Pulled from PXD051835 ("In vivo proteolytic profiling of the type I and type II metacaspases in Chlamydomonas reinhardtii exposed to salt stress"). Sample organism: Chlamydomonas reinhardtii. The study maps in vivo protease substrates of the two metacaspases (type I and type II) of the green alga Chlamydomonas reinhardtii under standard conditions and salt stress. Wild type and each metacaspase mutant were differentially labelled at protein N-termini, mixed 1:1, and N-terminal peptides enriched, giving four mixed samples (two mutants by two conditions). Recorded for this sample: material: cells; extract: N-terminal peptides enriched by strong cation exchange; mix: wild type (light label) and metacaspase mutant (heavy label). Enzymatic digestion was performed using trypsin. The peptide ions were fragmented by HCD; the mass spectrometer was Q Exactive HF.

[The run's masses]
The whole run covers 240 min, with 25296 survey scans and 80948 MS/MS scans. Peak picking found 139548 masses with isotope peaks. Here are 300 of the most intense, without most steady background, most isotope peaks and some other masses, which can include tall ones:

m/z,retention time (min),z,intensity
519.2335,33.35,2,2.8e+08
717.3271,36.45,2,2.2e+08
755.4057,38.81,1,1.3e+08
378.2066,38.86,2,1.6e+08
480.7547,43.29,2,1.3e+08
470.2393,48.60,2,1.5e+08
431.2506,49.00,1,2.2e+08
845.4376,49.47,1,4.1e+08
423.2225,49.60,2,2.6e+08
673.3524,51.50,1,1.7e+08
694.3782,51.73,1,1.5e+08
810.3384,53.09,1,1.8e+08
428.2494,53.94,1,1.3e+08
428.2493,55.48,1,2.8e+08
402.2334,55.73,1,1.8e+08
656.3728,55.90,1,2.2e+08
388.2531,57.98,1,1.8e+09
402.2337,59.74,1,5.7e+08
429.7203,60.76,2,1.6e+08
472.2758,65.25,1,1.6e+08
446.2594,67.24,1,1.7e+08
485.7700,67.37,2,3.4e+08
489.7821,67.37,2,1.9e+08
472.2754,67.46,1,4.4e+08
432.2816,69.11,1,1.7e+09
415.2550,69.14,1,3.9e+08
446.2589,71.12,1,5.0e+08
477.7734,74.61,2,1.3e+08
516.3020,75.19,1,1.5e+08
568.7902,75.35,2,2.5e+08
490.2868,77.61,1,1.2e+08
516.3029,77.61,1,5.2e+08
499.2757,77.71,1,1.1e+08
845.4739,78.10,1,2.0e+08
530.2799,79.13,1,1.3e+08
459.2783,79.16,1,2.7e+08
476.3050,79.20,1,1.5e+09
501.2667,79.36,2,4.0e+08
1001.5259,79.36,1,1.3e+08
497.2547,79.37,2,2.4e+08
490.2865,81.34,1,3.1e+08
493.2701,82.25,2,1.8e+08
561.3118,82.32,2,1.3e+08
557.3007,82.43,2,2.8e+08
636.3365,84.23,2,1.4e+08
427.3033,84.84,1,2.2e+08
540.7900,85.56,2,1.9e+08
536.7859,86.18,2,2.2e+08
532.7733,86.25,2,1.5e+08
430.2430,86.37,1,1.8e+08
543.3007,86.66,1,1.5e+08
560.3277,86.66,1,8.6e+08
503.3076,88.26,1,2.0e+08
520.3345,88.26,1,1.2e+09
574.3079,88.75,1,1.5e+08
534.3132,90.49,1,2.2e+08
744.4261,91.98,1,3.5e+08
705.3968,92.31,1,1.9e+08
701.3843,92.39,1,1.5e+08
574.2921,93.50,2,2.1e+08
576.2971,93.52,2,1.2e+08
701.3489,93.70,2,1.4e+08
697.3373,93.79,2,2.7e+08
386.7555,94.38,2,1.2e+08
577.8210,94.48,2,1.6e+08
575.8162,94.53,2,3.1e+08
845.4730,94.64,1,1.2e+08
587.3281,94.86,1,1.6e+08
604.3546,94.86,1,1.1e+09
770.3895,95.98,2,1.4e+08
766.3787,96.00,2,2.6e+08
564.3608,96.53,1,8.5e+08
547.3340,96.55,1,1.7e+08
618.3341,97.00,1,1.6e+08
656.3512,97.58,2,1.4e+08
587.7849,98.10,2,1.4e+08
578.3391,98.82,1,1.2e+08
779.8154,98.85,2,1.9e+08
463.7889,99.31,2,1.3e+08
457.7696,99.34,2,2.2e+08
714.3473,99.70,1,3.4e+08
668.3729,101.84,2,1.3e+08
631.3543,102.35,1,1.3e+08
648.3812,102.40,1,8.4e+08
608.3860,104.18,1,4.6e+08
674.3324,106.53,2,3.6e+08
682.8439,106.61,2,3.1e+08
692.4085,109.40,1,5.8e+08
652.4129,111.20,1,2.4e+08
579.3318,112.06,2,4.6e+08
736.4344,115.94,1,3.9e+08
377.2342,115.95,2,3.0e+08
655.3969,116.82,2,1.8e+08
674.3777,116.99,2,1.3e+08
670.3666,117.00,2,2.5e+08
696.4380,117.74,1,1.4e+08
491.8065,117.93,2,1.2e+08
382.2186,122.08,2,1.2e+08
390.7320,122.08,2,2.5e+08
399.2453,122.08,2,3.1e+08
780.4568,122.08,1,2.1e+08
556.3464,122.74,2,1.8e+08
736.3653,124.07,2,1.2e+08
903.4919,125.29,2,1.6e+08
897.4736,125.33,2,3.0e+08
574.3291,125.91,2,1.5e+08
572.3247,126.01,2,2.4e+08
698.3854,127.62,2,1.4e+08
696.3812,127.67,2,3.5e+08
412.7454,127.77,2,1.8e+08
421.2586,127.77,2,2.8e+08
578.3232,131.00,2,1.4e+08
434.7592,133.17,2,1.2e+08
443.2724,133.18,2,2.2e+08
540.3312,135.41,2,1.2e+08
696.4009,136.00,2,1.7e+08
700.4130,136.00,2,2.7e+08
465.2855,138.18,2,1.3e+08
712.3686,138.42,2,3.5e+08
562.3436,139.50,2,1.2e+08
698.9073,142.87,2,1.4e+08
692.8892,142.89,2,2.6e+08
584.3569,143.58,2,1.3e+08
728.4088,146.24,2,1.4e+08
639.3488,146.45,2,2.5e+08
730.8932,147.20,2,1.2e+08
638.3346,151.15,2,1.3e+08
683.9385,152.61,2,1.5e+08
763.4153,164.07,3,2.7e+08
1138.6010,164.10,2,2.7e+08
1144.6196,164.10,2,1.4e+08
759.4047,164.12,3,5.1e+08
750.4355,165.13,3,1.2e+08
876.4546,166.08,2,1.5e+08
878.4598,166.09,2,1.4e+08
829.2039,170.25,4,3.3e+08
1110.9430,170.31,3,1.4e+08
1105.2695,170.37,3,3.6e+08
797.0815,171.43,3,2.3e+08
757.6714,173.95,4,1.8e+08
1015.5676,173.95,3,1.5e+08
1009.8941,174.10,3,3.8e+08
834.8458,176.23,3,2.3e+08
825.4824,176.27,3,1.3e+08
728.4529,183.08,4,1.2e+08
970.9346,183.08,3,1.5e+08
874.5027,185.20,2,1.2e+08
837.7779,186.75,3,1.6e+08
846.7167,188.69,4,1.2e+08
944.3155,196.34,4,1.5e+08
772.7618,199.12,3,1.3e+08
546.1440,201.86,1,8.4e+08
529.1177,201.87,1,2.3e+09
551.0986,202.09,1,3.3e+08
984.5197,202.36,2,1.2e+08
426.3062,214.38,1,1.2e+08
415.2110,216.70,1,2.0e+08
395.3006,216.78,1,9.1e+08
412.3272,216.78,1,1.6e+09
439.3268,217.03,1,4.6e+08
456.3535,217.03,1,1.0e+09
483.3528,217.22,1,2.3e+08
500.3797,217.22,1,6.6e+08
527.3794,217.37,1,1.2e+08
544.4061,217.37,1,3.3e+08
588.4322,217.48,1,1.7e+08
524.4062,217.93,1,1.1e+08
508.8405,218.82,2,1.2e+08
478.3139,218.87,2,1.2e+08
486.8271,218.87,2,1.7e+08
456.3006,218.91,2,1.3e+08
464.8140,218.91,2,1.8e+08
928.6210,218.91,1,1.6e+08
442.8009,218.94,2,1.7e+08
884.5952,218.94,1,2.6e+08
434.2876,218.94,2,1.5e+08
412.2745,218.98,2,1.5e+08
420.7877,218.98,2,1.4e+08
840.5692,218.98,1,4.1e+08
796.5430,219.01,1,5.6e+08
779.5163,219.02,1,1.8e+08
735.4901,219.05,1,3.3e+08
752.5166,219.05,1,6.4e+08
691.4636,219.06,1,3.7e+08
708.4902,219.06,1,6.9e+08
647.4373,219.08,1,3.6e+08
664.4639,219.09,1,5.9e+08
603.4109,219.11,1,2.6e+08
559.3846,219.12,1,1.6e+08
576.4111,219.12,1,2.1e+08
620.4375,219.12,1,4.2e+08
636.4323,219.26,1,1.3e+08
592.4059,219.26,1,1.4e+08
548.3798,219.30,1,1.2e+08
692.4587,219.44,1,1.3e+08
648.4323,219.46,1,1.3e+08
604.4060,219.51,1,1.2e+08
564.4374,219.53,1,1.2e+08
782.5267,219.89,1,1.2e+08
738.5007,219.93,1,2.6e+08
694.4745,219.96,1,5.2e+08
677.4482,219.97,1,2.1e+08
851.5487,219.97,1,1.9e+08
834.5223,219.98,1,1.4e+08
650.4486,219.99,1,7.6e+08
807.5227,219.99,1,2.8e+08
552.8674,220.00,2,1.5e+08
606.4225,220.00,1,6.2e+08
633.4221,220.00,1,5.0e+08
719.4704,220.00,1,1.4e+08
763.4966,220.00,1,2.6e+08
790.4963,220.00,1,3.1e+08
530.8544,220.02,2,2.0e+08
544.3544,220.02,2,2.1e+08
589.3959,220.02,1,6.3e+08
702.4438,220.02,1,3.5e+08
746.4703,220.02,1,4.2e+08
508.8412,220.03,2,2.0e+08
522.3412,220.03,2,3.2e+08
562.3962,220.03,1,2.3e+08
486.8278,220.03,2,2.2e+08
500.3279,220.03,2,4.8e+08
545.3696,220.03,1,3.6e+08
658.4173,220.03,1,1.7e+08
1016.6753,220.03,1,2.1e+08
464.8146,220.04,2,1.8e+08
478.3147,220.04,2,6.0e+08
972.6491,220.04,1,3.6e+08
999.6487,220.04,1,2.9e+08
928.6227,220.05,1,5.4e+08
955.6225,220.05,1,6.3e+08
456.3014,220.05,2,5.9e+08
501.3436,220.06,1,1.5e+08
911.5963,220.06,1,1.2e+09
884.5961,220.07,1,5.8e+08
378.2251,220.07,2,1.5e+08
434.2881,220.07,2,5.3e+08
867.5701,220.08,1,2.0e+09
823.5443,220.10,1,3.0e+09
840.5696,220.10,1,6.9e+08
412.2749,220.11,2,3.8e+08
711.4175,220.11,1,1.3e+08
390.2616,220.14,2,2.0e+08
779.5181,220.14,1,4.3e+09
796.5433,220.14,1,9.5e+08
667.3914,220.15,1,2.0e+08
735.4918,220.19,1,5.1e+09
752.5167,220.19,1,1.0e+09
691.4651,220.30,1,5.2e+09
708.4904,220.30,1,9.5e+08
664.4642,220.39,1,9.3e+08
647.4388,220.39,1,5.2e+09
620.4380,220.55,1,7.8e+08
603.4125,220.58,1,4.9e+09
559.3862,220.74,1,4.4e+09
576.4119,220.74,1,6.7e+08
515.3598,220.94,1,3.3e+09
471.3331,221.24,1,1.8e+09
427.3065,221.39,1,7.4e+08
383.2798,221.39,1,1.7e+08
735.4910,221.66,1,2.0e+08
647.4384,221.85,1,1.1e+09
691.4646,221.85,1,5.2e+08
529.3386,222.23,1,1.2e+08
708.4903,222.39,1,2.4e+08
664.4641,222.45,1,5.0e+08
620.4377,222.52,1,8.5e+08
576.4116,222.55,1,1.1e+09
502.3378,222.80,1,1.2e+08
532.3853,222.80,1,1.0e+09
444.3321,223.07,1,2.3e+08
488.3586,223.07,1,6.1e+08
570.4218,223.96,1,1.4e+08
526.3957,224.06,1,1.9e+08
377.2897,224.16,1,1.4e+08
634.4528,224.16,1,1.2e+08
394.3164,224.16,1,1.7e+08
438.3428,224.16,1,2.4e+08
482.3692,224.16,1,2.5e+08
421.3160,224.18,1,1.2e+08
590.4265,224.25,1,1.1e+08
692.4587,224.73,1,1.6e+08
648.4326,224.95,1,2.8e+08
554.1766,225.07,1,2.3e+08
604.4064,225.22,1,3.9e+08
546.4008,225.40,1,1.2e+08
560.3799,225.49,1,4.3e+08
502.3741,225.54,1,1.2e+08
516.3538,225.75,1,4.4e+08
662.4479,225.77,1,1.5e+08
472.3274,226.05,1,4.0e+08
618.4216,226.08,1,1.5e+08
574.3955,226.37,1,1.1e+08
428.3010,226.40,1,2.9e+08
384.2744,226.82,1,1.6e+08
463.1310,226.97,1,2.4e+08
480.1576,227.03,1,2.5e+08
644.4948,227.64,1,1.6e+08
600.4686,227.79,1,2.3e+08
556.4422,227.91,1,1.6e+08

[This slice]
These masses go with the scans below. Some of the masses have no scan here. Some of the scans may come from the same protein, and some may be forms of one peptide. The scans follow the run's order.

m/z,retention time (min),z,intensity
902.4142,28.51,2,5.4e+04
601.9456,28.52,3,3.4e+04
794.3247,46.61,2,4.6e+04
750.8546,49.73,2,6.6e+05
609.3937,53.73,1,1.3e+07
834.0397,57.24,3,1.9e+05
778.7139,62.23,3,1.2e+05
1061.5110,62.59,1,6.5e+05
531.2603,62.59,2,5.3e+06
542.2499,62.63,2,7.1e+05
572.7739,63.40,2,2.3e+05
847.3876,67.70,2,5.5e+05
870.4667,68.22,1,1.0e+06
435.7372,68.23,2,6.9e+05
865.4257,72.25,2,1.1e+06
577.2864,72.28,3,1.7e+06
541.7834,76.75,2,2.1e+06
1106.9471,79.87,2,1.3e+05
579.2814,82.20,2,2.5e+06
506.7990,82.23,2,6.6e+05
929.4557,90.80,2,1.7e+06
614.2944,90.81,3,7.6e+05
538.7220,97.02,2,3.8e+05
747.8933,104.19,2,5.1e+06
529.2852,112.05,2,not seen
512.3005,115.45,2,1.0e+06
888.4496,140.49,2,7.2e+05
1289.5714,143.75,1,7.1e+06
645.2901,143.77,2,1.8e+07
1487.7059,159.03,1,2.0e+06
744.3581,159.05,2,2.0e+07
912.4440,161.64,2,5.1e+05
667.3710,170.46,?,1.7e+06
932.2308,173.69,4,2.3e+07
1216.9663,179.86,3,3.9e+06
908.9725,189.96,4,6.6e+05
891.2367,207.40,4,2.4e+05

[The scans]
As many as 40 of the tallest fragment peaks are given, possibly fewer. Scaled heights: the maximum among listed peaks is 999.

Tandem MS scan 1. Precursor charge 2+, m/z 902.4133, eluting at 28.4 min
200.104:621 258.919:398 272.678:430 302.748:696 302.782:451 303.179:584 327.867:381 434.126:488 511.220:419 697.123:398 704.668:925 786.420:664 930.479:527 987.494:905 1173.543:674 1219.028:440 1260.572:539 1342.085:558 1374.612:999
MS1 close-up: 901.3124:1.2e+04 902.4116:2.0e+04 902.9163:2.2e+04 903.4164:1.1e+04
Leading candidate: AQTEGGSGEGGSGAGAQVAGR - 90%
Source protein: UDP-glucose 6-dehydrogenase (CHLRE_12g532450v5, A0A2K3D4X2)
Ion assignments: 200.104 [b2], 303.179 [y3], 786.420 [y9], 930.479 [y11], 987.494 [y12], 1173.543 [y14], 1260.572 [y15], 1374.612 [y17]

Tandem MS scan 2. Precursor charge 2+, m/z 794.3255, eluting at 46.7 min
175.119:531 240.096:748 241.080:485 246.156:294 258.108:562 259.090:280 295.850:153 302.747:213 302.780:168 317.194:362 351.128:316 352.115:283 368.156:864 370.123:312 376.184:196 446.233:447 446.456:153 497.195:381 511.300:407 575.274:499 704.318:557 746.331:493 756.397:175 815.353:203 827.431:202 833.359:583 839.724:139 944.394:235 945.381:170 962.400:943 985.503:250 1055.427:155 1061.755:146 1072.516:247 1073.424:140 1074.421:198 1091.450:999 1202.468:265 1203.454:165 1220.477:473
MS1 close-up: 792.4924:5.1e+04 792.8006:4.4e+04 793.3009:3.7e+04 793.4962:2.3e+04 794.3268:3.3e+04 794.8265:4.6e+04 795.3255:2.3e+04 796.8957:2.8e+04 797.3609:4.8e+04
Leading candidate: [Gln->pyro-Glu]-QQQEEEEEEEAAR - 99%
Source protein: Biotin-protein ligase N-terminal domain-containing protein (CHLRE_12g508852v5, A0A2K3D2Q0)
Ion assignments: 175.119 [y1], 240.096 [b2], 241.080 [int. EE-H2O], 246.156 [y2], 258.108 [int. QE], 259.090 [int. EE], 317.194 [y3], 351.128 [b3-NH3], 368.156 [b3], 446.233 [y4], 497.195 [b4], 575.274 [y5], 704.318 [y6], 815.353 [y7-H2O], 833.359 [y7], 944.394 [y8-H2O], 945.381 [y8-NH3], 962.400 [y8], 1073.424 [y9-H2O], 1074.421 [y9-NH3], 1091.450 [y9], 1202.468 [y10-H2O], 1203.454 [y10-NH3], 1220.477 [y10]

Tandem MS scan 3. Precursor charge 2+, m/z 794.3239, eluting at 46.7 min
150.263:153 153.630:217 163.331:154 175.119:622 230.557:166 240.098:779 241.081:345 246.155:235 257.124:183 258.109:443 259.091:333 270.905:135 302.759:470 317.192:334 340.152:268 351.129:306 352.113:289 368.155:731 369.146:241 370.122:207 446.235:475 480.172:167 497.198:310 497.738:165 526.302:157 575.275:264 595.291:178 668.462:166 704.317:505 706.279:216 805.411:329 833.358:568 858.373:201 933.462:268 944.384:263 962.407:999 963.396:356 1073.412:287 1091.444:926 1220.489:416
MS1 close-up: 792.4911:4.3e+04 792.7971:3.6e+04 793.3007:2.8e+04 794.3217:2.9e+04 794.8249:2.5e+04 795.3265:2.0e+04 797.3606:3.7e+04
Same precursor as scan 2 and at about the same time. Recurring here: scan 2's y3, y4, y5, y6, y7, y8, y9 and y10.
Leading candidate: [Gln->pyro-Glu]-QQQEEEEEEEAAR - 99%
Source protein: Biotin-protein ligase N-terminal domain-containing protein (CHLRE_12g508852v5, A0A2K3D2Q0)
Ion assignments: 175.119 [y1], 240.098 [b2], 241.081 [int. EE-H2O], 246.155 [y2], 257.124 [int. QQ], 258.109 [int. QE], 259.091 [int. EE], 317.192 [y3], 351.129 [b3-NH3], 368.155 [b3], 446.235 [y4], 480.172 [b4-NH3], 497.198 [b4], 575.275 [y5], 704.317 [y6], 833.358 [y7], 944.384 [y8-H2O], 962.407 [y8], 1091.444 [y9], 1220.489 [y10]

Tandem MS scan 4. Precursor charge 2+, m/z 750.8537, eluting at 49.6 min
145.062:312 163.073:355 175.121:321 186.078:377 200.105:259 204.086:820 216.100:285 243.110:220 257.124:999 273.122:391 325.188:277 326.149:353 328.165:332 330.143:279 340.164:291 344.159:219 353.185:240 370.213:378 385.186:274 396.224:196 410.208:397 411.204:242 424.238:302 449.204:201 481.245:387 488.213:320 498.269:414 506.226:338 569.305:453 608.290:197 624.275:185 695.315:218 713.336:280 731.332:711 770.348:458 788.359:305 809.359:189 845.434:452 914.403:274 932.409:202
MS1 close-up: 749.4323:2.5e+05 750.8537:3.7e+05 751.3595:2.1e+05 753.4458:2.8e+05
Leading candidate: GAQAGLASGGPGAGTGGAGS - 99%
Source protein: UDP-glucose 6-dehydrogenase (CHLRE_12g532450v5, A0A2K3D4X2)
Ion assignments: 145.062 [y2-H2O], 163.073 [y2], 200.105 [int. AQ], 216.100 [y3-H2O], 243.110 [int. GGAG], 257.124 [b3], 273.122 [y4-H2O], 328.165 [b4], 330.143 [y5-H2O], 370.213 [int. QAGL], 385.186 [b5], 449.204 [y6], 481.245 [b6-NH3], 488.213 [y7-H2O], 498.269 [b6], 506.226 [y7], 569.305 [b7], 713.336 [y10-H2O], 731.332 [y10], 770.348 [y11-H2O], 788.359 [y11], 914.403 [y13-H2O], 932.409 [y13]

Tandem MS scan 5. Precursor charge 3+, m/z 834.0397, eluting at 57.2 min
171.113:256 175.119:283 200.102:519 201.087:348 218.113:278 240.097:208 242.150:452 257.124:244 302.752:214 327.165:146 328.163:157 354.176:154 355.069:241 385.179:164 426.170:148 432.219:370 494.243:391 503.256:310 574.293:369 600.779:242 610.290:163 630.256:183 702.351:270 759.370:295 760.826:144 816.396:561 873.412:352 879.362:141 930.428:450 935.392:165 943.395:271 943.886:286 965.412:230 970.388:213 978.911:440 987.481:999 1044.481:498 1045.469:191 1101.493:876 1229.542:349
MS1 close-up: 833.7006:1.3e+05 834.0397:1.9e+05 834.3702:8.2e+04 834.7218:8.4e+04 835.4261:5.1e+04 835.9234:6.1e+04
Leading candidate: VAALASGTDGGDGAGAGAGGGGGGGGAAAGAER - 90%
Source protein: Glycerophosphodiester phosphodiesterase (CHLRE_04g219350v5, A0A2K3DU43)
Ion assignments: 171.113 [b2], 175.119 [y1], 200.102 [int. AGA], 201.087 [int. AE], 242.150 [b3], 257.124 [int. GAGA], 432.219 [y4], 503.256 [y5], 574.293 [y6], 702.351 [y8], 759.370 [y9], 816.396 [y10], 873.412 [y11], 930.428 [y12], 1044.481 [y14], 1101.493 [y15], 1229.542 [y17]

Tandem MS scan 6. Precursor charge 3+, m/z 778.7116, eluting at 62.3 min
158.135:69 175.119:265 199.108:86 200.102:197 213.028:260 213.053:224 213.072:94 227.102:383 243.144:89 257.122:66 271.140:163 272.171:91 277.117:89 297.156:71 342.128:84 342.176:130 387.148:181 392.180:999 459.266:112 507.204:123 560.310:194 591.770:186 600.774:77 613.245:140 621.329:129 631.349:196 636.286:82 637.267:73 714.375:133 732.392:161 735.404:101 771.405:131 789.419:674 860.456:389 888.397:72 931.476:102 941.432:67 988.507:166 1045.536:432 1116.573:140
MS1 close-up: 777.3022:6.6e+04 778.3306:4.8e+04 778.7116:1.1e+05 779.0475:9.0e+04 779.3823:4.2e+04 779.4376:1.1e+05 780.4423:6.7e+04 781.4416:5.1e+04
Leading candidate: AAGAAGTTSEAAGTTAGGAAGTATGGAVR - 99%
Source protein: SNF2 super family (CHLRE_09g390000v5, A0A2K3DDK3)
Ion assignments: 175.119 [y1], 200.102 [b3], 243.144 [a4], 257.122 [int. GAAG], 271.140 [b4], 342.176 [b5], 459.266 [y5], 560.310 [y6], 631.349 [y7], 732.392 [y8], 771.405 [y9-H2O], 789.419 [y9], 860.456 [y10], 888.397 [b11], 941.432 [b12-H2O], 988.507 [y12], 1045.536 [y13], 1116.573 [y14]

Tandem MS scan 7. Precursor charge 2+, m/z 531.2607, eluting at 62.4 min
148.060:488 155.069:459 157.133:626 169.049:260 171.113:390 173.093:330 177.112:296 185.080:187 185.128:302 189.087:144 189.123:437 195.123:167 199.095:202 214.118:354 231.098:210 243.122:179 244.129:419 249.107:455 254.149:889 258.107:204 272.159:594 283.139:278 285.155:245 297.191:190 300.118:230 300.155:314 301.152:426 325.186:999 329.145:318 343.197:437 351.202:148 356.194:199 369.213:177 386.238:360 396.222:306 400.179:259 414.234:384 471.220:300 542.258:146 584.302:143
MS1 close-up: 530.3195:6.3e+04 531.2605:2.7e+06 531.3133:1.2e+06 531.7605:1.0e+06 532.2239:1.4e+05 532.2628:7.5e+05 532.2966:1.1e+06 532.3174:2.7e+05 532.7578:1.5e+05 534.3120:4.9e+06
Leading candidate: ALDAAAAAASTE - 90%
Source protein: CRAL-TRIO domain-containing protein (CHLRE_07g346350v5, A0A2K3DL03)
Ion assignments: 148.060 [y1], 157.133 [a2], 185.128 [b2], 214.118 [int. AAA], 231.098 [y2-H2O], 249.107 [y2], 258.107 [int. DAA], 272.159 [a3], 285.155 [int. AAAA], 300.155 [b3], 301.152 [int. AAAS], 329.145 [int. DAAA], 584.302 [b7]

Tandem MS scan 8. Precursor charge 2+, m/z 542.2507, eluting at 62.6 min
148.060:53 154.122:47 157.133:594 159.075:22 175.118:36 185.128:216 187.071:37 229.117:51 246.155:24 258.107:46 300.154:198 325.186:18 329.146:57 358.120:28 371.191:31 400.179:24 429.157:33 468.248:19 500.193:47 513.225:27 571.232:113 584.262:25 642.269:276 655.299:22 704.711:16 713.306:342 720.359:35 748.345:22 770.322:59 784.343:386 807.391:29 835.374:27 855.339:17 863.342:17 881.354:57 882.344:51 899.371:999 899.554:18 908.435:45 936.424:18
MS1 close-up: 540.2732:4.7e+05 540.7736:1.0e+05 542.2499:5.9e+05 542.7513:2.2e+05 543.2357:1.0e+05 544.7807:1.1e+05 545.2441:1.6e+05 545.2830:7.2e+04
Leading candidate: none found

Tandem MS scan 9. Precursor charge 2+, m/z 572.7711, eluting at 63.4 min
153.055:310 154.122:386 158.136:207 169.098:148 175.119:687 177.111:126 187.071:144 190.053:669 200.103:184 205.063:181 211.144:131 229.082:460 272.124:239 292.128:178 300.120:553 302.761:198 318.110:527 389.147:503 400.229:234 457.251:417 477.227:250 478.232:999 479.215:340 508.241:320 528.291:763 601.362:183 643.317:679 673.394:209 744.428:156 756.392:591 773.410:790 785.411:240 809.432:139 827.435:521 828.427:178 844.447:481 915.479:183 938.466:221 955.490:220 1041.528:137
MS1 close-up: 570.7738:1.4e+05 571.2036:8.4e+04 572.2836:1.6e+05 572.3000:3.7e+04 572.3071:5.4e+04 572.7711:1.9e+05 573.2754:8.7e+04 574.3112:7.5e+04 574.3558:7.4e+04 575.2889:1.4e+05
Leading candidate: [Acetyl]-M[Oxidation]QALDAGPAGR - 99%
Source protein: 3'-5' exonuclease domain-containing protein (CHLRE_03g145767v5, A0A2K3DVD9)
Ion assignments: 169.098 [int. PA], 175.119 [y1], 187.071 [int. DA], 190.053 [b1], 200.103 [int. QA], 318.110 [b2], 389.147 [b3], 400.229 [y4], 457.251 [y5], 528.291 [y6], 643.317 [y7], 756.392 [y8], 809.432 [y9-H2O], 827.435 [y9], 938.466 [y10-NH3], 955.490 [y10]

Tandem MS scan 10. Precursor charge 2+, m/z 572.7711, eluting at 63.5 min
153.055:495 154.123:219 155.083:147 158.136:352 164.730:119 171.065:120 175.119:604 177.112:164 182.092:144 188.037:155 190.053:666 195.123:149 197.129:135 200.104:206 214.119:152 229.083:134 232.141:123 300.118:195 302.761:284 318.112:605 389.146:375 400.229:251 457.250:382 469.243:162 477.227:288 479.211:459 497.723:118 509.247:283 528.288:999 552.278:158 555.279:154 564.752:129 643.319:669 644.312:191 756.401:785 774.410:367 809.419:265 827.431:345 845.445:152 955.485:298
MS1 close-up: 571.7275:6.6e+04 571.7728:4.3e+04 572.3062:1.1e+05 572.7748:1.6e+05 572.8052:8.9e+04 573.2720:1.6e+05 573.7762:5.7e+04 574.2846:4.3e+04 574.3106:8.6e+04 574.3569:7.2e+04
The same precursor as scan 9 and at about the same time. Shared peaks include scan 9's y1, y4, y5, y6, y7, y8, y9 and y10.
Leading candidate: [Acetyl]-M[Oxidation]QALDAGPAGR - 99%
Source protein: 3'-5' exonuclease domain-containing protein (CHLRE_03g145767v5, A0A2K3DVD9)
Ion assignments: 155.083 [int. GP], 175.119 [y1], 190.053 [b1], 200.104 [int. QA], 232.141 [y2], 318.112 [b2], 389.146 [b3], 400.229 [y4], 457.250 [y5], 469.243 [y10-H2O(2+)], 528.288 [y6], 643.319 [y7], 756.401 [y8], 809.419 [y9-H2O], 827.431 [y9], 955.485 [y10]

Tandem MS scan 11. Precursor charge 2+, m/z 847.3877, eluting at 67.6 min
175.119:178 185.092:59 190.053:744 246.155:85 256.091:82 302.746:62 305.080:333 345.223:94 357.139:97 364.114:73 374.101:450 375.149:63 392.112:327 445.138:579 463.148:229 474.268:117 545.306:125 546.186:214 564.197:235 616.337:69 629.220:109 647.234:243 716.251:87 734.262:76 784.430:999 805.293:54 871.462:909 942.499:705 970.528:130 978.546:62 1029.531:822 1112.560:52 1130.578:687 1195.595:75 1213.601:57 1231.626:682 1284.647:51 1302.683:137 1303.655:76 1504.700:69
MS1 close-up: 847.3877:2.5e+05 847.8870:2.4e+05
Leading candidate: [Acetyl]-M[Oxidation]DSATTSASPAAAEVAR - 99%
Source protein: Mitochondrial carrier protein (CHLRE_10g449100v5, A8HZM9)
Ion assignments: 175.119 [y1], 185.092 [int. SP], 190.053 [b1], 246.155 [y2], 305.080 [b2], 345.223 [y3], 364.114 [a3], 374.101 [b3-H2O], 375.149 [int. DSAT], 392.112 [b3], 445.138 [b4-H2O], 463.148 [b4], 474.268 [y4], 545.306 [y5], 546.186 [b5-H2O], 564.197 [b5], 616.337 [y6], 647.234 [b6-H2O], 734.262 [b7-H2O], 784.430 [y8], 871.462 [y9], 942.499 [y10], 1029.531 [y11], 1112.560 [y12-H2O], 1130.578 [y12], 1231.626 [y13], 1284.647 [y14-H2O]

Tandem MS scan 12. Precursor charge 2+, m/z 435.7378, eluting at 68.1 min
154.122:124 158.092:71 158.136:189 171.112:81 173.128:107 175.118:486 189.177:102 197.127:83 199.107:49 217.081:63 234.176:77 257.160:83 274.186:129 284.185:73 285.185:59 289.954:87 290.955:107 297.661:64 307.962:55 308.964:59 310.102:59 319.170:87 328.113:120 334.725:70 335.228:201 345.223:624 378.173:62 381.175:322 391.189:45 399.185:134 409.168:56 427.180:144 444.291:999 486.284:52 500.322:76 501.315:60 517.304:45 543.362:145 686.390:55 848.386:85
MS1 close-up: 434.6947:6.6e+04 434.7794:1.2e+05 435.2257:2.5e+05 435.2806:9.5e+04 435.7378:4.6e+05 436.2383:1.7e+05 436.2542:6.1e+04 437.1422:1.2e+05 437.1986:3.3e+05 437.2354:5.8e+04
Leading candidate: [Gln->pyro-Glu]-QDTVVAVR - 99%
Source protein: Galactokinase (CHLRE_17g732300v5, A0A2K3CR25)
Ion assignments: 158.092 [y1-NH3], 171.112 [int. VA], 175.118 [y1], 217.081 [int. DT], 257.160 [y2-NH3], 274.186 [y2], 310.102 [b3-H2O], 328.113 [b3], 345.223 [y3], 399.185 [a4], 409.168 [b4-H2O], 427.180 [b4], 444.291 [y4], 543.362 [y5]

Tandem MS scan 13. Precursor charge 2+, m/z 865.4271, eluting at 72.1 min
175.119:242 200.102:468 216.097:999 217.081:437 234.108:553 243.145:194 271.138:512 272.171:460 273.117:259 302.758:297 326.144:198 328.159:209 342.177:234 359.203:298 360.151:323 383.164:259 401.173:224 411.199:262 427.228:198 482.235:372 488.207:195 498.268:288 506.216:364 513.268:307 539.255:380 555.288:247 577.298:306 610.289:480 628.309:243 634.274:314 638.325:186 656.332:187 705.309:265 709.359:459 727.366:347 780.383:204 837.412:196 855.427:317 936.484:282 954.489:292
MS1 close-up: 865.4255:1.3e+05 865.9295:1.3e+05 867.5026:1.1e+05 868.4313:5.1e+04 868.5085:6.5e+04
Leading candidate: AGAAAGTGAVAGVAAGAGAGSQS - 99%
Source protein: Uncharacterized protein (CHLRE_01g032750v5, A8HQP3)
Ion assignments: 200.102 [b3], 216.097 [y2-H2O], 217.081 [y2-NH3], 234.108 [y2], 243.145 [a4], 271.138 [b4], 273.117 [int. GSQ], 342.177 [b5], 360.151 [y4-H2O], 482.235 [b7-H2O], 488.207 [y6-H2O], 506.216 [y6], 539.255 [b8-H2O], 610.289 [b9-H2O], 628.309 [b9], 634.274 [y8], 705.309 [y9], 709.359 [b10-H2O], 727.366 [b10], 780.383 [b11-H2O], 837.412 [b12-H2O], 855.427 [b12], 936.484 [b13-H2O], 954.489 [b13]

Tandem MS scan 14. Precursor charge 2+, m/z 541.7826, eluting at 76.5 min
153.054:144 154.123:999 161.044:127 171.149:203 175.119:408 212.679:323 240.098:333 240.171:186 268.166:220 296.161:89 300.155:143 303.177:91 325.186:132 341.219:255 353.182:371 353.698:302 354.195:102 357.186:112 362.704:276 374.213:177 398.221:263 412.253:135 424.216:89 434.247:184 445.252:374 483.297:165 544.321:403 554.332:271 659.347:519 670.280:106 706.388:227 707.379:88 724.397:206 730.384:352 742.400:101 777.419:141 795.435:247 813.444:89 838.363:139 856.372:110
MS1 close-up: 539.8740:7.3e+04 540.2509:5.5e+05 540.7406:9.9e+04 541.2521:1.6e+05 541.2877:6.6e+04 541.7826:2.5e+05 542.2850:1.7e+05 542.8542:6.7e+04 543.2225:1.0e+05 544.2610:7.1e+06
Leading candidate: [Gln->pyro-Glu]-QQLADVAAQR - 99%
Source protein: Methyl-accepting transducer domain-containing protein (CHLRE_12g560450v5, A0A2K3D5H8)
Ion assignments: 175.119 [y1], 240.098 [b2], 300.155 [int. LAD], 303.177 [y2], 325.186 [a3], 353.182 [b3], 357.186 [y3-NH3], 374.213 [y3], 424.216 [b4], 445.252 [y4], 544.321 [y5], 659.347 [y6], 730.384 [y7]

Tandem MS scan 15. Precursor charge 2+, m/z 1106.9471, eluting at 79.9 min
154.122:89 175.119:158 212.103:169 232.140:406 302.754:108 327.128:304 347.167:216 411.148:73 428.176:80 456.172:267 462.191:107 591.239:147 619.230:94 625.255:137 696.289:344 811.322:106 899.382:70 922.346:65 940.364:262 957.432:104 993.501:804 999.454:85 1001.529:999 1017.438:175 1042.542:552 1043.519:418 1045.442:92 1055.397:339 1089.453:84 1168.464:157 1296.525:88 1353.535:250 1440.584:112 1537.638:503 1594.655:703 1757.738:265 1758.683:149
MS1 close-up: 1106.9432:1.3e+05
Leading candidate: PNDEYGPSGQIDEDAYDDGR - 99%
Source protein: Uncharacterized protein (CHLRE_06g278125v5, A0A2K3DNX1)
Ion assignments: 175.119 [y1], 212.103 [b2], 232.140 [y2], 327.128 [b3], 347.167 [y3], 428.176 [a4], 456.172 [b4], 462.191 [y4], 591.239 [a5], 619.230 [b5], 625.255 [y5], 696.289 [y6], 811.322 [y7], 922.346 [y8-H2O], 940.364 [y8], 1055.397 [y9], 1168.464 [y10], 1296.525 [y11], 1353.535 [y12], 1440.584 [y13], 1537.638 [y14], 1594.655 [y15], 1757.738 [y16]

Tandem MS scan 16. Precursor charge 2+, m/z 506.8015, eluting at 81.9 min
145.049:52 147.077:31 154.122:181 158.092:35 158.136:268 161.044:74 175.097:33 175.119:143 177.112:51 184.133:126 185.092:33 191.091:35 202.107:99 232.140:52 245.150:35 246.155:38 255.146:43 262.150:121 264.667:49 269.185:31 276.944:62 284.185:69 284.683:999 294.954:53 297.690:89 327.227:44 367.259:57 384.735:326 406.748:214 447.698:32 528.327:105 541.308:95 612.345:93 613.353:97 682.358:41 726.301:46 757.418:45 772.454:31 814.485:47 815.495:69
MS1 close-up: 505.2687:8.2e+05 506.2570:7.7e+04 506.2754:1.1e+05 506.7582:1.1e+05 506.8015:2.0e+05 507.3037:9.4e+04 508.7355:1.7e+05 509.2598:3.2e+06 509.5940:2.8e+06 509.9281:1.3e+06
Leading candidate: not identified

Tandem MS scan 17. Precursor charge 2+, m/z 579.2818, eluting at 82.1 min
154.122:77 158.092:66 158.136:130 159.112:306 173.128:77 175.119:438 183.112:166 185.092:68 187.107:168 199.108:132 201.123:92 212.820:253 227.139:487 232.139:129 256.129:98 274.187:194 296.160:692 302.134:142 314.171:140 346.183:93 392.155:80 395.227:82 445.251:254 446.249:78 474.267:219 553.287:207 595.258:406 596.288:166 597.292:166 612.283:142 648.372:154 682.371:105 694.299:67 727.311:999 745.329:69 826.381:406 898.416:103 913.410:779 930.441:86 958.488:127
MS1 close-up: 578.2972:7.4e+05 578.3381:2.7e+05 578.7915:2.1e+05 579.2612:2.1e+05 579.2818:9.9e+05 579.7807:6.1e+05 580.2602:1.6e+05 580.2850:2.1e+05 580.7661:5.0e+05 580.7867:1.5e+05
Leading candidate: no confident match

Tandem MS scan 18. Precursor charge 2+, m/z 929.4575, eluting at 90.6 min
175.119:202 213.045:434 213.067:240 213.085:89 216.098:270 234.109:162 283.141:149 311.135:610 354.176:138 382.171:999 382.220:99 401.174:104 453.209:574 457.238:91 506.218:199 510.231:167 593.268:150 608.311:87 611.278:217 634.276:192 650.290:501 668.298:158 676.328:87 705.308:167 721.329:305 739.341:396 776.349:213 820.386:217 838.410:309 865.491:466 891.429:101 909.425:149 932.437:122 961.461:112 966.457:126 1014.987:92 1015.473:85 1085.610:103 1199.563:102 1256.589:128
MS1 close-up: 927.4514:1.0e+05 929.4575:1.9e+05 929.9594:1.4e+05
Relative to scan 13, the neutral mass is about 128.06 Da heavier. Recurring here: that scan's y2, y6, y8 and y9.
Leading candidate: QAGAAAGTGAVAGVAAGAGAGSQS - 90%
Source protein: Uncharacterized protein (CHLRE_01g032750v5, A8HQP3)
Ion assignments: 216.098 [y2-H2O], 234.109 [y2], 311.135 [b4-NH3], 382.171 [b5-NH3], 453.209 [b6-NH3], 506.218 [y6], 510.231 [b7-NH3], 611.278 [b8-NH3], 634.276 [y8], 668.298 [b9-NH3], 705.308 [y9], 776.349 [y10], 932.437 [y12], 966.457 [b13-NH3]

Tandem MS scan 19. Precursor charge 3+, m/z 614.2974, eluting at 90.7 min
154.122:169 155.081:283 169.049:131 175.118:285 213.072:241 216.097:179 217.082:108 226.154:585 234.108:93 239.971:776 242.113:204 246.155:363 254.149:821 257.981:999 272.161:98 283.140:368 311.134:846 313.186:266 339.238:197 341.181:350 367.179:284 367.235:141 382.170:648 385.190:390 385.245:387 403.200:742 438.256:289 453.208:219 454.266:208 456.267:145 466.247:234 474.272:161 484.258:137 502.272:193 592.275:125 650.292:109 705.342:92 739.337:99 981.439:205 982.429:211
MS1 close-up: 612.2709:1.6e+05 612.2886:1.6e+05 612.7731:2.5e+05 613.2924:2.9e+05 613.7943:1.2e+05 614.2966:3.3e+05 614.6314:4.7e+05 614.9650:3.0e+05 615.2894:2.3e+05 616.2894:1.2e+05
Against scan 13, the neutral mass is about 111.03 Da heavier. Recurring here: scan 13's y2. Moved by the same mass: scan 13's b3 to 311.134 (b4 here), b4 to 382.170 (b5 here), b5 to 453.208 (b6 here), b9 to 739.337 (b10 here).
Leading candidate: [Gln->pyro-Glu]-QAGAAAGTGAVAGVAAGAGAGSQS - 60%
Source protein: Uncharacterized protein (CHLRE_01g032750v5, A8HQP3), if the peptide is right
Ion assignments: 155.081 [a2], 216.097 [y2-H2O], 217.082 [y2-NH3], 234.108 [y2], 283.140 [a4], 311.134 [b4], 382.170 [b5], 453.208 [b6], 650.292 [b9-H2O], 739.337 [b10]

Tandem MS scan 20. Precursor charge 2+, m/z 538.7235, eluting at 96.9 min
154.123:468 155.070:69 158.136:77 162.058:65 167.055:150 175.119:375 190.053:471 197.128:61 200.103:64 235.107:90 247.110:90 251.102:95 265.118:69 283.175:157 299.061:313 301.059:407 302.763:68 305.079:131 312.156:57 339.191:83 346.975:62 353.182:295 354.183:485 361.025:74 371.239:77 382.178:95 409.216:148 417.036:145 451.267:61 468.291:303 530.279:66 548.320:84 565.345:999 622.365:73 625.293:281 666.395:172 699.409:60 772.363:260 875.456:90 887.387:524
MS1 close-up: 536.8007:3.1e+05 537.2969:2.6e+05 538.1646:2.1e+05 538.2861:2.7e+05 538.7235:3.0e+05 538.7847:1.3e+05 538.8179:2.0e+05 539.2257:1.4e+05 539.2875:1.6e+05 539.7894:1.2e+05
Leading candidate: [Acetyl]-M[Oxidation]DFSESFR - 99%
Source protein: Uncharacterized protein (CHLRE_13g567150v5, A0A2K3CZH2)
Ion assignments: 162.058 [a1], 175.119 [y1], 190.053 [b1], 305.079 [b2], 409.216 [y3], 625.293 [y5], 772.363 [y6], 887.387 [y7]

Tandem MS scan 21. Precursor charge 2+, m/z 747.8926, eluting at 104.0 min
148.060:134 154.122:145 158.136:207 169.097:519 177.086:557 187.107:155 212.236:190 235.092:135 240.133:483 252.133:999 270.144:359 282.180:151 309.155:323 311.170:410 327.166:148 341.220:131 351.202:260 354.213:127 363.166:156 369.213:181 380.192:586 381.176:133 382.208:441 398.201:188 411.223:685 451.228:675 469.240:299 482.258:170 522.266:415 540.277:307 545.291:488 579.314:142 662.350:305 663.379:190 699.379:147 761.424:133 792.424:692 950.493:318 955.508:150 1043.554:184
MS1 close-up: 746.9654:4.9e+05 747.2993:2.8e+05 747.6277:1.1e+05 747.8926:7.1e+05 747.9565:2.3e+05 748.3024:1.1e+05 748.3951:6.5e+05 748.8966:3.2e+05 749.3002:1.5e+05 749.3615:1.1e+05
Leading candidate: SAPAAAAPALEPATVSA - 90%
Source protein: Uncharacterized protein (CHLRE_09g398252v5, A0A2K3DES2)
Ion assignments: 177.086 [y2], 240.133 [int. APA], 252.133 [int. PAT-H2O], 270.144 [int. PAT], 282.180 [int. PAL], 309.155 [b4-H2O], 311.170 [int. APAA], 327.166 [b4], 369.213 [int. PATV], 380.192 [b5-H2O], 382.208 [int. PAAAA], 398.201 [b5], 411.223 [int. PALE], 451.228 [b6-H2O], 469.240 [b6], 522.266 [b7-H2O], 540.277 [b7], 545.291 [y6], 579.314 [int. PALEPA], 950.493 [b11], 955.508 [y10]

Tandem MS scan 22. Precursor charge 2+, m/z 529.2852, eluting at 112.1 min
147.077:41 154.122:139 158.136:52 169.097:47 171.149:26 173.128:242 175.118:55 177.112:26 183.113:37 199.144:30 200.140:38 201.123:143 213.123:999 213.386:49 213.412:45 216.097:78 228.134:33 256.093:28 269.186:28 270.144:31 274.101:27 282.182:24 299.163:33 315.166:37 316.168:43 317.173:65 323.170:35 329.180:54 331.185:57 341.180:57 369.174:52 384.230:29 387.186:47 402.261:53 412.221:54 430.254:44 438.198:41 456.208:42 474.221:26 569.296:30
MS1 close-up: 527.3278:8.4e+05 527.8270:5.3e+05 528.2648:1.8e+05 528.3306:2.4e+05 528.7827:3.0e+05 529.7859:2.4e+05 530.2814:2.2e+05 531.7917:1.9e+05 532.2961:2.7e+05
Leading candidate: SLADSIVSAPP as its M+1 isotope - 70%
Source protein: Uncharacterized protein (CHLRE_06g278125v5, A0A2K3DNX1), if the peptide is right
Ion assignments: 169.097 [int. AP], 173.128 [a2], 183.113 [b2-H2O], 201.123 [b2], 213.123 [y2], 256.093 [int. ADS-H2O], 274.101 [int. ADS], 369.174 [b4-H2O], 387.186 [b4], 456.208 [b5-H2O], 474.221 [b5], 569.296 [b6-H2O]

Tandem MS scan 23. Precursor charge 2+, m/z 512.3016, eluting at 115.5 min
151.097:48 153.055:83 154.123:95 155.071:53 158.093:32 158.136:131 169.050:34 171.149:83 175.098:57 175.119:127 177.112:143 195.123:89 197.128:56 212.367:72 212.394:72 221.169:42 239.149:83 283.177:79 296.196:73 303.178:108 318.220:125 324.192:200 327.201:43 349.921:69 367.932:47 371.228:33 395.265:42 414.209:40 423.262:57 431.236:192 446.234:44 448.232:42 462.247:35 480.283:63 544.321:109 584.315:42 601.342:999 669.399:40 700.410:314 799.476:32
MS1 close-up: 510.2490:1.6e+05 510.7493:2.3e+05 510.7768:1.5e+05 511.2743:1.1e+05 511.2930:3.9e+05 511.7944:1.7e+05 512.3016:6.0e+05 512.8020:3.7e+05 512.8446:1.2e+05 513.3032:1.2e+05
Leading candidate: [Gln->pyro-Glu]-QIVVGLQGAR - 99%
Source protein: DNA helicase (CHLRE_10g442650v5, A0A2K3DAL4)
Ion assignments: 158.093 [y1-NH3], 175.119 [y1], 197.128 [a2], 296.196 [a3], 303.178 [y3], 324.192 [b3], 395.265 [a4], 414.209 [y4-NH3], 423.262 [b4], 431.236 [y4], 480.283 [b5], 544.321 [y5], 584.315 [y6-NH3], 601.342 [y6], 700.410 [y7], 799.476 [y8]

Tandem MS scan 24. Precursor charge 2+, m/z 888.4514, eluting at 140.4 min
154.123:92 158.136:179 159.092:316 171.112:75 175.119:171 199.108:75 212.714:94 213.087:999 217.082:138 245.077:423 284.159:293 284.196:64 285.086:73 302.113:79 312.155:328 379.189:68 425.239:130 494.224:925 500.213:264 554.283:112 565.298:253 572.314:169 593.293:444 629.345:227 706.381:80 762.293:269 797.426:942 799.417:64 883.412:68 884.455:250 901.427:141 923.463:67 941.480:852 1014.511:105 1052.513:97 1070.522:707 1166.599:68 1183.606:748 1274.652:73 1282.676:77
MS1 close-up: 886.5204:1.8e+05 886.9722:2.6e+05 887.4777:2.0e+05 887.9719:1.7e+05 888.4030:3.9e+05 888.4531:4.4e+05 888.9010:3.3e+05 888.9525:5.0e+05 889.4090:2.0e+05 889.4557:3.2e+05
Leading candidate: [Gln->pyro-Glu]-QGLPDVLEGSPAGPGGSVR - 99%
Source protein: Mannose-6-phosphate isomerase (CHLRE_02g147650v5, A0A2K3E3M9)
Ion assignments: 171.112 [int. GL], 175.119 [y1], 213.087 [int. PD], 312.155 [int. PDV], 425.239 [int. LPDV], 494.224 [b5], 554.283 [int. PDVLE], 565.298 [a6], 572.314 [y6], 593.293 [b6], 706.381 [b7], 797.426 [y9], 884.455 [y10], 923.463 [y11-H2O], 941.480 [y11], 1052.513 [y12-H2O], 1070.522 [y12], 1183.606 [y13], 1282.676 [y14]

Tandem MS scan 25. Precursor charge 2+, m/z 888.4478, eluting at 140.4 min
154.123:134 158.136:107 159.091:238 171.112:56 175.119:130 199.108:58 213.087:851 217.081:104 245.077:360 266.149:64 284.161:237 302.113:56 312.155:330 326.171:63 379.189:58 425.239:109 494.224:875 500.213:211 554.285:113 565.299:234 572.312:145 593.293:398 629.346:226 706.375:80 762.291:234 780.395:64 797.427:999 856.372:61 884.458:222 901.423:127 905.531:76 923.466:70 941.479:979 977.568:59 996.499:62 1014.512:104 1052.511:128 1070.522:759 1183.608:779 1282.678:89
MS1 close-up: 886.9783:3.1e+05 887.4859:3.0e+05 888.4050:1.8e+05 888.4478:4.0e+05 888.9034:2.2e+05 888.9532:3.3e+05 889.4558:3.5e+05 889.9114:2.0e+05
The same precursor as scan 24 and at about the same time. Recurring here: that scan's y1, y6, y9, y10, y11, y12, y13 and y14.
Leading candidate: [Gln->pyro-Glu]-QGLPDVLEGSPAGPGGSVR - 99%
Source protein: Mannose-6-phosphate isomerase (CHLRE_02g147650v5, A0A2K3E3M9)
Ion assignments: 171.112 [int. GL], 175.119 [y1], 213.087 [int. PD], 312.155 [int. PDV], 326.171 [int. LPD], 425.239 [int. LPDV], 494.224 [b5], 554.285 [int. PDVLE], 565.299 [a6], 572.312 [y6], 593.293 [b6], 706.375 [b7], 780.395 [y9-NH3], 797.427 [y9], 884.458 [y10], 923.466 [y11-H2O], 941.479 [y11], 1052.511 [y12-H2O], 1070.522 [y12], 1183.608 [y13], 1282.678 [y14]

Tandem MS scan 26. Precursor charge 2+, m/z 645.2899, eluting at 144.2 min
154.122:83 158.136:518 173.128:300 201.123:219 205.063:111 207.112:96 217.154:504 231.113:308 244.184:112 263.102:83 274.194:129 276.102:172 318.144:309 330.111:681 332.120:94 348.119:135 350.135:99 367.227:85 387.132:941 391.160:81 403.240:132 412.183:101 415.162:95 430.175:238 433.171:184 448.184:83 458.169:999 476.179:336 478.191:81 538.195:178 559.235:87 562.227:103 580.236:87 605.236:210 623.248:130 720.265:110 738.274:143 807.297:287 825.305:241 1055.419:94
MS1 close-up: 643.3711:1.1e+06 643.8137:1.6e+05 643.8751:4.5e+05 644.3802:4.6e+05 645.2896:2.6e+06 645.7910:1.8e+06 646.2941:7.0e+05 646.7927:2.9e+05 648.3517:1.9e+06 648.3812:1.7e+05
Leading candidate: EAM[Oxidation]GAFDSFTVV - 99%
Source protein: Oxygen-evolving enhancer protein 2, chloroplastic (PSBP, P11471)
Ion assignments: 173.128 [int. TV-CO], 201.123 [int. TV], 205.063 [int. M[Oxidation]G], 217.154 [y2], 263.102 [int. FD], 276.102 [int. AM[Oxidation]G], 330.111 [b3-H2O], 332.120 [int. FDS-H2O], 348.119 [b3], 350.135 [int. FDS], 387.132 [b4-H2O], 391.160 [int. GAFD], 412.183 [b5-CH4SO], 448.184 [a5], 458.169 [b5-H2O], 476.179 [b5], 605.236 [b6-H2O], 623.248 [b6], 720.265 [b7-H2O], 738.274 [b7], 807.297 [b8-H2O], 825.305 [b8], 1055.419 [b10-H2O]

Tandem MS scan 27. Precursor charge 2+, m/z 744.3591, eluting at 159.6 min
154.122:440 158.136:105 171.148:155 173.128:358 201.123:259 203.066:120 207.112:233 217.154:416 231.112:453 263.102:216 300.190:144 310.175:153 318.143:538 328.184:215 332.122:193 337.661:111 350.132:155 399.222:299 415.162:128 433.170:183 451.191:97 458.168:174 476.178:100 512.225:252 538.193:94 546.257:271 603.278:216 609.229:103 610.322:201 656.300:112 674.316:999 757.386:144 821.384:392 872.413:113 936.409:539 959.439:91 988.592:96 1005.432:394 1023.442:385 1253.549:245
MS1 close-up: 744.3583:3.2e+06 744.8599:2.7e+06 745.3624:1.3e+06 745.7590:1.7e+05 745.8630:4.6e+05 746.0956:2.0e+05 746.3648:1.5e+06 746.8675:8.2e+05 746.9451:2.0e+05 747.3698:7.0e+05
Against scan 26, this peptide measures about 198.14 Da heavier. Recurring here: scan 26's y2. Moved by the same mass: scan 26's b3 to 546.257 (b4 here), b5 to 674.316 (b6 here), b6 to 821.384 (b7 here), b7 to 936.409 (b8 here), b8 to 1023.442 (b9 here).
Leading candidate: K[Butyryl]EAM[Oxidation]GAFDSFTVV - 85%
Source protein: Oxygen-evolving enhancer protein 2, chloroplastic (PSBP, P11471)
Ion assignments: 171.148 [a1], 173.128 [int. TV-CO], 201.123 [int. TV], 203.066 [int. DS], 217.154 [y2], 263.102 [int. FD], 300.190 [a2], 310.175 [b2-H2O], 328.184 [b2], 332.122 [int. FDS-H2O], 337.661 [b6(2+)], 350.132 [int. FDS], 399.222 [b3], 512.225 [b9(2+)], 546.257 [b4], 603.278 [b5], 610.322 [b6-CH4SO], 656.300 [b6-H2O], 674.316 [b6], 757.386 [b7-CH4SO], 821.384 [b7], 872.413 [b8-CH4SO], 936.409 [b8], 959.439 [b9-CH4SO], 1005.432 [b9-H2O], 1023.442 [b9], 1253.549 [b11-H2O]

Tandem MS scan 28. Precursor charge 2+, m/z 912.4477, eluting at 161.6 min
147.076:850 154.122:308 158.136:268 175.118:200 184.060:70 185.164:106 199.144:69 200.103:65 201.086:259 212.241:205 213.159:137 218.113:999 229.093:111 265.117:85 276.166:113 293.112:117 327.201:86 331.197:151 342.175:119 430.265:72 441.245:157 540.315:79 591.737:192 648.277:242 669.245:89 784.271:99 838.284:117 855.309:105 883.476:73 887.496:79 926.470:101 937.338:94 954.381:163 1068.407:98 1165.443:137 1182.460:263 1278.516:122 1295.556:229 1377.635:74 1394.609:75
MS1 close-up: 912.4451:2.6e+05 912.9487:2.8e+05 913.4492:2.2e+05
Leading candidate: YEDNFDAVNNLVVIAQ - 99%
Source protein: Oxygen-evolving enhancer protein 2, chloroplastic (PSBP, P11471)
Ion assignments: 147.076 [y1], 185.164 [int. LV-CO], 199.144 [int. VV], 200.103 [y2-H2O], 201.086 [y2-NH3], 213.159 [int. LV], 218.113 [y2], 229.093 [int. NN], 265.117 [a2], 293.112 [b2], 327.201 [int. NLV], 331.197 [y3], 342.175 [int. NNL], 430.265 [y4], 441.245 [int. VNNL], 669.245 [b5], 784.271 [b6], 838.284 [b7-NH3], 855.309 [b7], 954.381 [b8], 1068.407 [b9], 1165.443 [b10-NH3], 1182.460 [b10], 1278.516 [b11-NH3], 1295.556 [b11], 1394.609 [b12]

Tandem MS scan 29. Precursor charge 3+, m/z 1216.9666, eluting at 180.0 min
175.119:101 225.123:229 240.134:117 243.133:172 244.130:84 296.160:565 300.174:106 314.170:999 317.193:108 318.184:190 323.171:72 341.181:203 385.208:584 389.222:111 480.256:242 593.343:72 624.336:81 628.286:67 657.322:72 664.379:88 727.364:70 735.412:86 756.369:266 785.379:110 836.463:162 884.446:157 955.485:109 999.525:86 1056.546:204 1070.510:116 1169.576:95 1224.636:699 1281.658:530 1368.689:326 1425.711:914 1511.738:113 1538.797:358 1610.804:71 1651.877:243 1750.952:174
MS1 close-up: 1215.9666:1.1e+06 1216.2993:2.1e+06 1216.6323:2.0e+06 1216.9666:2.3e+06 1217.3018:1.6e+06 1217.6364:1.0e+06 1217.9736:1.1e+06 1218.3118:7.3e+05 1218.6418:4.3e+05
Leading candidate: no peptide assigned

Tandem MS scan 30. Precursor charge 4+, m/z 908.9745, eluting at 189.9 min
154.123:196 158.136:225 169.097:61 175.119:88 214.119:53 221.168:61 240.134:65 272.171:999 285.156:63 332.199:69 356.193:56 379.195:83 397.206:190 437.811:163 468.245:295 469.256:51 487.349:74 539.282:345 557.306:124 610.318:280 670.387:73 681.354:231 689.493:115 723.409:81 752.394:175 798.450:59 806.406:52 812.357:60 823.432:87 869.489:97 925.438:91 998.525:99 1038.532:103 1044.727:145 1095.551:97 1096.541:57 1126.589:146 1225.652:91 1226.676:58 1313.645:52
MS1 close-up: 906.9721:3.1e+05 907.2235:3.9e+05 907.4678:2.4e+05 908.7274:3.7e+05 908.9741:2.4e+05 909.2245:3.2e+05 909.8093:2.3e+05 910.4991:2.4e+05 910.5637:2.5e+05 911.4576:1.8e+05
Leading candidate: QLTAAAAAAAAPPGVGMQELLGFAAQVQEAQLGLDPR as its M+1 isotope - 55% / Q[Deamidated]LTAAAAAAAAPPGVGMQELLGFAAQVQEAQLGLDPR - 15% / QLTAAAAAAAAPPGVGMQ[Deamidated]ELLGFAAQVQEAQLGLDPR - 10% / QLTAAAAAAAAPPGVGMQELLGFAAQ[Deamidated]VQEAQLGLDPR - 5%
Source protein: Peptidase S59 domain-containing protein (CHLRE_02g086887v5, A0A2K3E0Z7)
Ion assignments for the leading candidate: 169.097 [int. AP], 175.119 [y1], 214.119 [int. AAA], 240.134 [int. AAP], 272.171 [y2], 285.156 [int. AAAA], 356.193 [int. QVQ], 397.206 [b4-NH3], 468.245 [b5-NH3], 539.282 [b6-NH3], 557.306 [y5], 610.318 [b7-NH3], 670.387 [y6], 681.354 [b8-NH3], 752.394 [b9-NH3], 798.450 [y7], 823.432 [b10-NH3], 869.489 [y8], 998.525 [y9], 1126.589 [y10], 1225.652 [y11]

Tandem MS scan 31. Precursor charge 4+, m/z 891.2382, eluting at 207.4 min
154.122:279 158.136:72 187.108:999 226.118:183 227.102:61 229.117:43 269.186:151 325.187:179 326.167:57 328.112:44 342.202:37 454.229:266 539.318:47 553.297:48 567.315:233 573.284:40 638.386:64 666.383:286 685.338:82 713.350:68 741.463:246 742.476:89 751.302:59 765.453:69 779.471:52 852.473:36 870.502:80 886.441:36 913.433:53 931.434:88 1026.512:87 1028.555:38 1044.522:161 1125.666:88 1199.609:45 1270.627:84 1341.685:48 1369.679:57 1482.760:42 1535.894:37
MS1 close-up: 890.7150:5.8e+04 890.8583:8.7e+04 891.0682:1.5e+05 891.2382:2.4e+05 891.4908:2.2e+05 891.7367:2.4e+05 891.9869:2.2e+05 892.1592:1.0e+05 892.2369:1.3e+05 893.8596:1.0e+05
Leading candidate: VESGSLSAAELPEVLFATQAANGAALLVPQVELVPA - 90%
Source protein: Galactokinase (CHLRE_17g732300v5, A0A2K3CR25)
Ion assignments: 187.108 [y2], 229.117 [b2], 325.187 [int. VPQ], 326.167 [int. PEV], 342.202 [int. EVL], 454.229 [int. PQVE], 567.315 [int. PQVEL], 573.284 [b6], 666.383 [int. PQVELV], 713.350 [b8-H2O], 852.473 [y8], 913.433 [b10-H2O], 931.434 [b10], 1026.512 [b11-H2O], 1044.522 [b11], 1270.627 [b13], 1341.685 [a14], 1369.679 [b14], 1482.760 [b15]

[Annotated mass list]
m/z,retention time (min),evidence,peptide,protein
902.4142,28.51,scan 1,AQTEGGSGEGGSGAGAQVAGR,UDP-glucose 6-dehydrogenase (A0A2K3D4X2)
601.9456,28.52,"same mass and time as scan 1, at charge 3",AQTEGGSGEGGSGAGAQVAGR,UDP-glucose 6-dehydrogenase (A0A2K3D4X2)
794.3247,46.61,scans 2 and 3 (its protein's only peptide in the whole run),[Gln->pyro-Glu]-QQQEEEEEEEAAR,Biotin-protein ligase N-terminal domain-containing protein (A0A2K3D2Q0) (rests on one peptide)
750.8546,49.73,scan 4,GAQAGLASGGPGAGTGGAGS,UDP-glucose 6-dehydrogenase (A0A2K3D4X2)
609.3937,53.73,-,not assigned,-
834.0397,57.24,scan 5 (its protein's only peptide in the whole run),VAALASGTDGGDGAGAGAGGGGGGGGAAAGAER,Glycerophosphodiester phosphodiesterase (A0A2K3DU43) (rests on one peptide)
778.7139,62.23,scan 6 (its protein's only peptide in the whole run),AAGAAGTTSEAAGTTAGGAAGTATGGAVR,SNF2 super family (A0A2K3DDK3) (rests on one peptide)
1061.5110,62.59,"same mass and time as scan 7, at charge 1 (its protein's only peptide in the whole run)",ALDAAAAAASTE,CRAL-TRIO domain-containing protein (A0A2K3DL03) (rests on one peptide)
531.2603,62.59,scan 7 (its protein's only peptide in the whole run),ALDAAAAAASTE,CRAL-TRIO domain-containing protein (A0A2K3DL03) (rests on one peptide)
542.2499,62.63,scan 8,not assigned,-
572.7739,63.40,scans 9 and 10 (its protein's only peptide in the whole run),[Acetyl]-M[Oxidation]QALDAGPAGR,3'-5' exonuclease domain-containing protein (A0A2K3DVD9) (rests on one peptide)
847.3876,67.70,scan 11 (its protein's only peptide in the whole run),[Acetyl]-M[Oxidation]DSATTSASPAAAEVAR,Mitochondrial carrier protein (A8HZM9) (rests on one peptide)
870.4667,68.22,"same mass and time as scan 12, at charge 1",[Gln->pyro-Glu]-QDTVVAVR,Galactokinase (A0A2K3CR25)
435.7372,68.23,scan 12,[Gln->pyro-Glu]-QDTVVAVR,Galactokinase (A0A2K3CR25)
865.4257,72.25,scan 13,AGAAAGTGAVAGVAAGAGAGSQS,Uncharacterized protein (A8HQP3)
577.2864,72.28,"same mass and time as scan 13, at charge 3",AGAAAGTGAVAGVAAGAGAGSQS,Uncharacterized protein (A8HQP3)
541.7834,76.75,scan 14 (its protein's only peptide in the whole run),[Gln->pyro-Glu]-QQLADVAAQR,Methyl-accepting transducer domain-containing protein (A0A2K3D5H8) (rests on one peptide)
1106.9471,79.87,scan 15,PNDEYGPSGQIDEDAYDDGR,Uncharacterized protein (A0A2K3DNX1)
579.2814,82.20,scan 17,not assigned,-
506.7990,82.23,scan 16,not assigned,-
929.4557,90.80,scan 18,QAGAAAGTGAVAGVAAGAGAGSQS,Uncharacterized protein (A8HQP3)
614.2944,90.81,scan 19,[Gln->pyro-Glu]-QAGAAAGTGAVAGVAAGAGAGSQS (uncertain),"Uncharacterized protein (A8HQP3), if the peptide is right"
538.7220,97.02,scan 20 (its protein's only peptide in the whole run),[Acetyl]-M[Oxidation]DFSESFR,Uncharacterized protein (A0A2K3CZH2) (rests on one peptide)
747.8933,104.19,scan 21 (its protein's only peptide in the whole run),SAPAAAAPALEPATVSA,Uncharacterized protein (A0A2K3DES2) (rests on one peptide)
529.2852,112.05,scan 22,SLADSIVSAPP as its M+1 isotope (uncertain),"Uncharacterized protein (A0A2K3DNX1), if the peptide is right"
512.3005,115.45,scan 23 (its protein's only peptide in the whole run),[Gln->pyro-Glu]-QIVVGLQGAR,DNA helicase (A0A2K3DAL4) (rests on one peptide)
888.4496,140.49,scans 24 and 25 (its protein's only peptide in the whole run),[Gln->pyro-Glu]-QGLPDVLEGSPAGPGGSVR,Mannose-6-phosphate isomerase (A0A2K3E3M9) (rests on one peptide)
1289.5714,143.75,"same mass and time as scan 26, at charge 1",EAM[Oxidation]GAFDSFTVV,PSBP
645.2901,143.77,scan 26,EAM[Oxidation]GAFDSFTVV,PSBP
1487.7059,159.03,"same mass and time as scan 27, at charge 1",K[Butyryl]EAM[Oxidation]GAFDSFTVV,PSBP
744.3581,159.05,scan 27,K[Butyryl]EAM[Oxidation]GAFDSFTVV,PSBP
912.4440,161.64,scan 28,YEDNFDAVNNLVVIAQ,PSBP
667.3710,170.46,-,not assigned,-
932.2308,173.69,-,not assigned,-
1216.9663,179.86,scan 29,not assigned,-
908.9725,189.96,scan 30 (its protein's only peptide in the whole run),QLTAAAAAAAAPPGVGMQELLGFAAQVQEAQLGLDPR as its M+1 isotope (uncertain),Peptidase S59 domain-containing protein (A0A2K3E0Z7) (rests on one peptide)
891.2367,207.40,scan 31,VESGSLSAAELPEVLFATQAANGAALLVPQVELVPA,Galactokinase (A0A2K3CR25)

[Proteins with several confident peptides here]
- Scans 1 and 4: 2 peptides of UDP-glucose 6-dehydrogenase (CHLRE_12g532450v5, A0A2K3D4X2). These scans cover residues 551-591 of its 591 residues.
- Scans 12 and 31: 2 peptides of Galactokinase (CHLRE_17g732300v5, A0A2K3CR25). These scans cover residues 82-89 and 483-518 of its 518 residues.
- Scans 13 and 18: 2 peptides of Uncharacterized protein (CHLRE_01g032750v5, A8HQP3). These scans cover residues 161-184 of its 184 residues. Scan 19 may belong here too.
- Scans 26, 27 and 28: 3 peptides of Oxygen-evolving enhancer protein 2, chloroplastic (PSBP, P11471). These scans cover residues 106-121 and 233-245 of its 245 residues.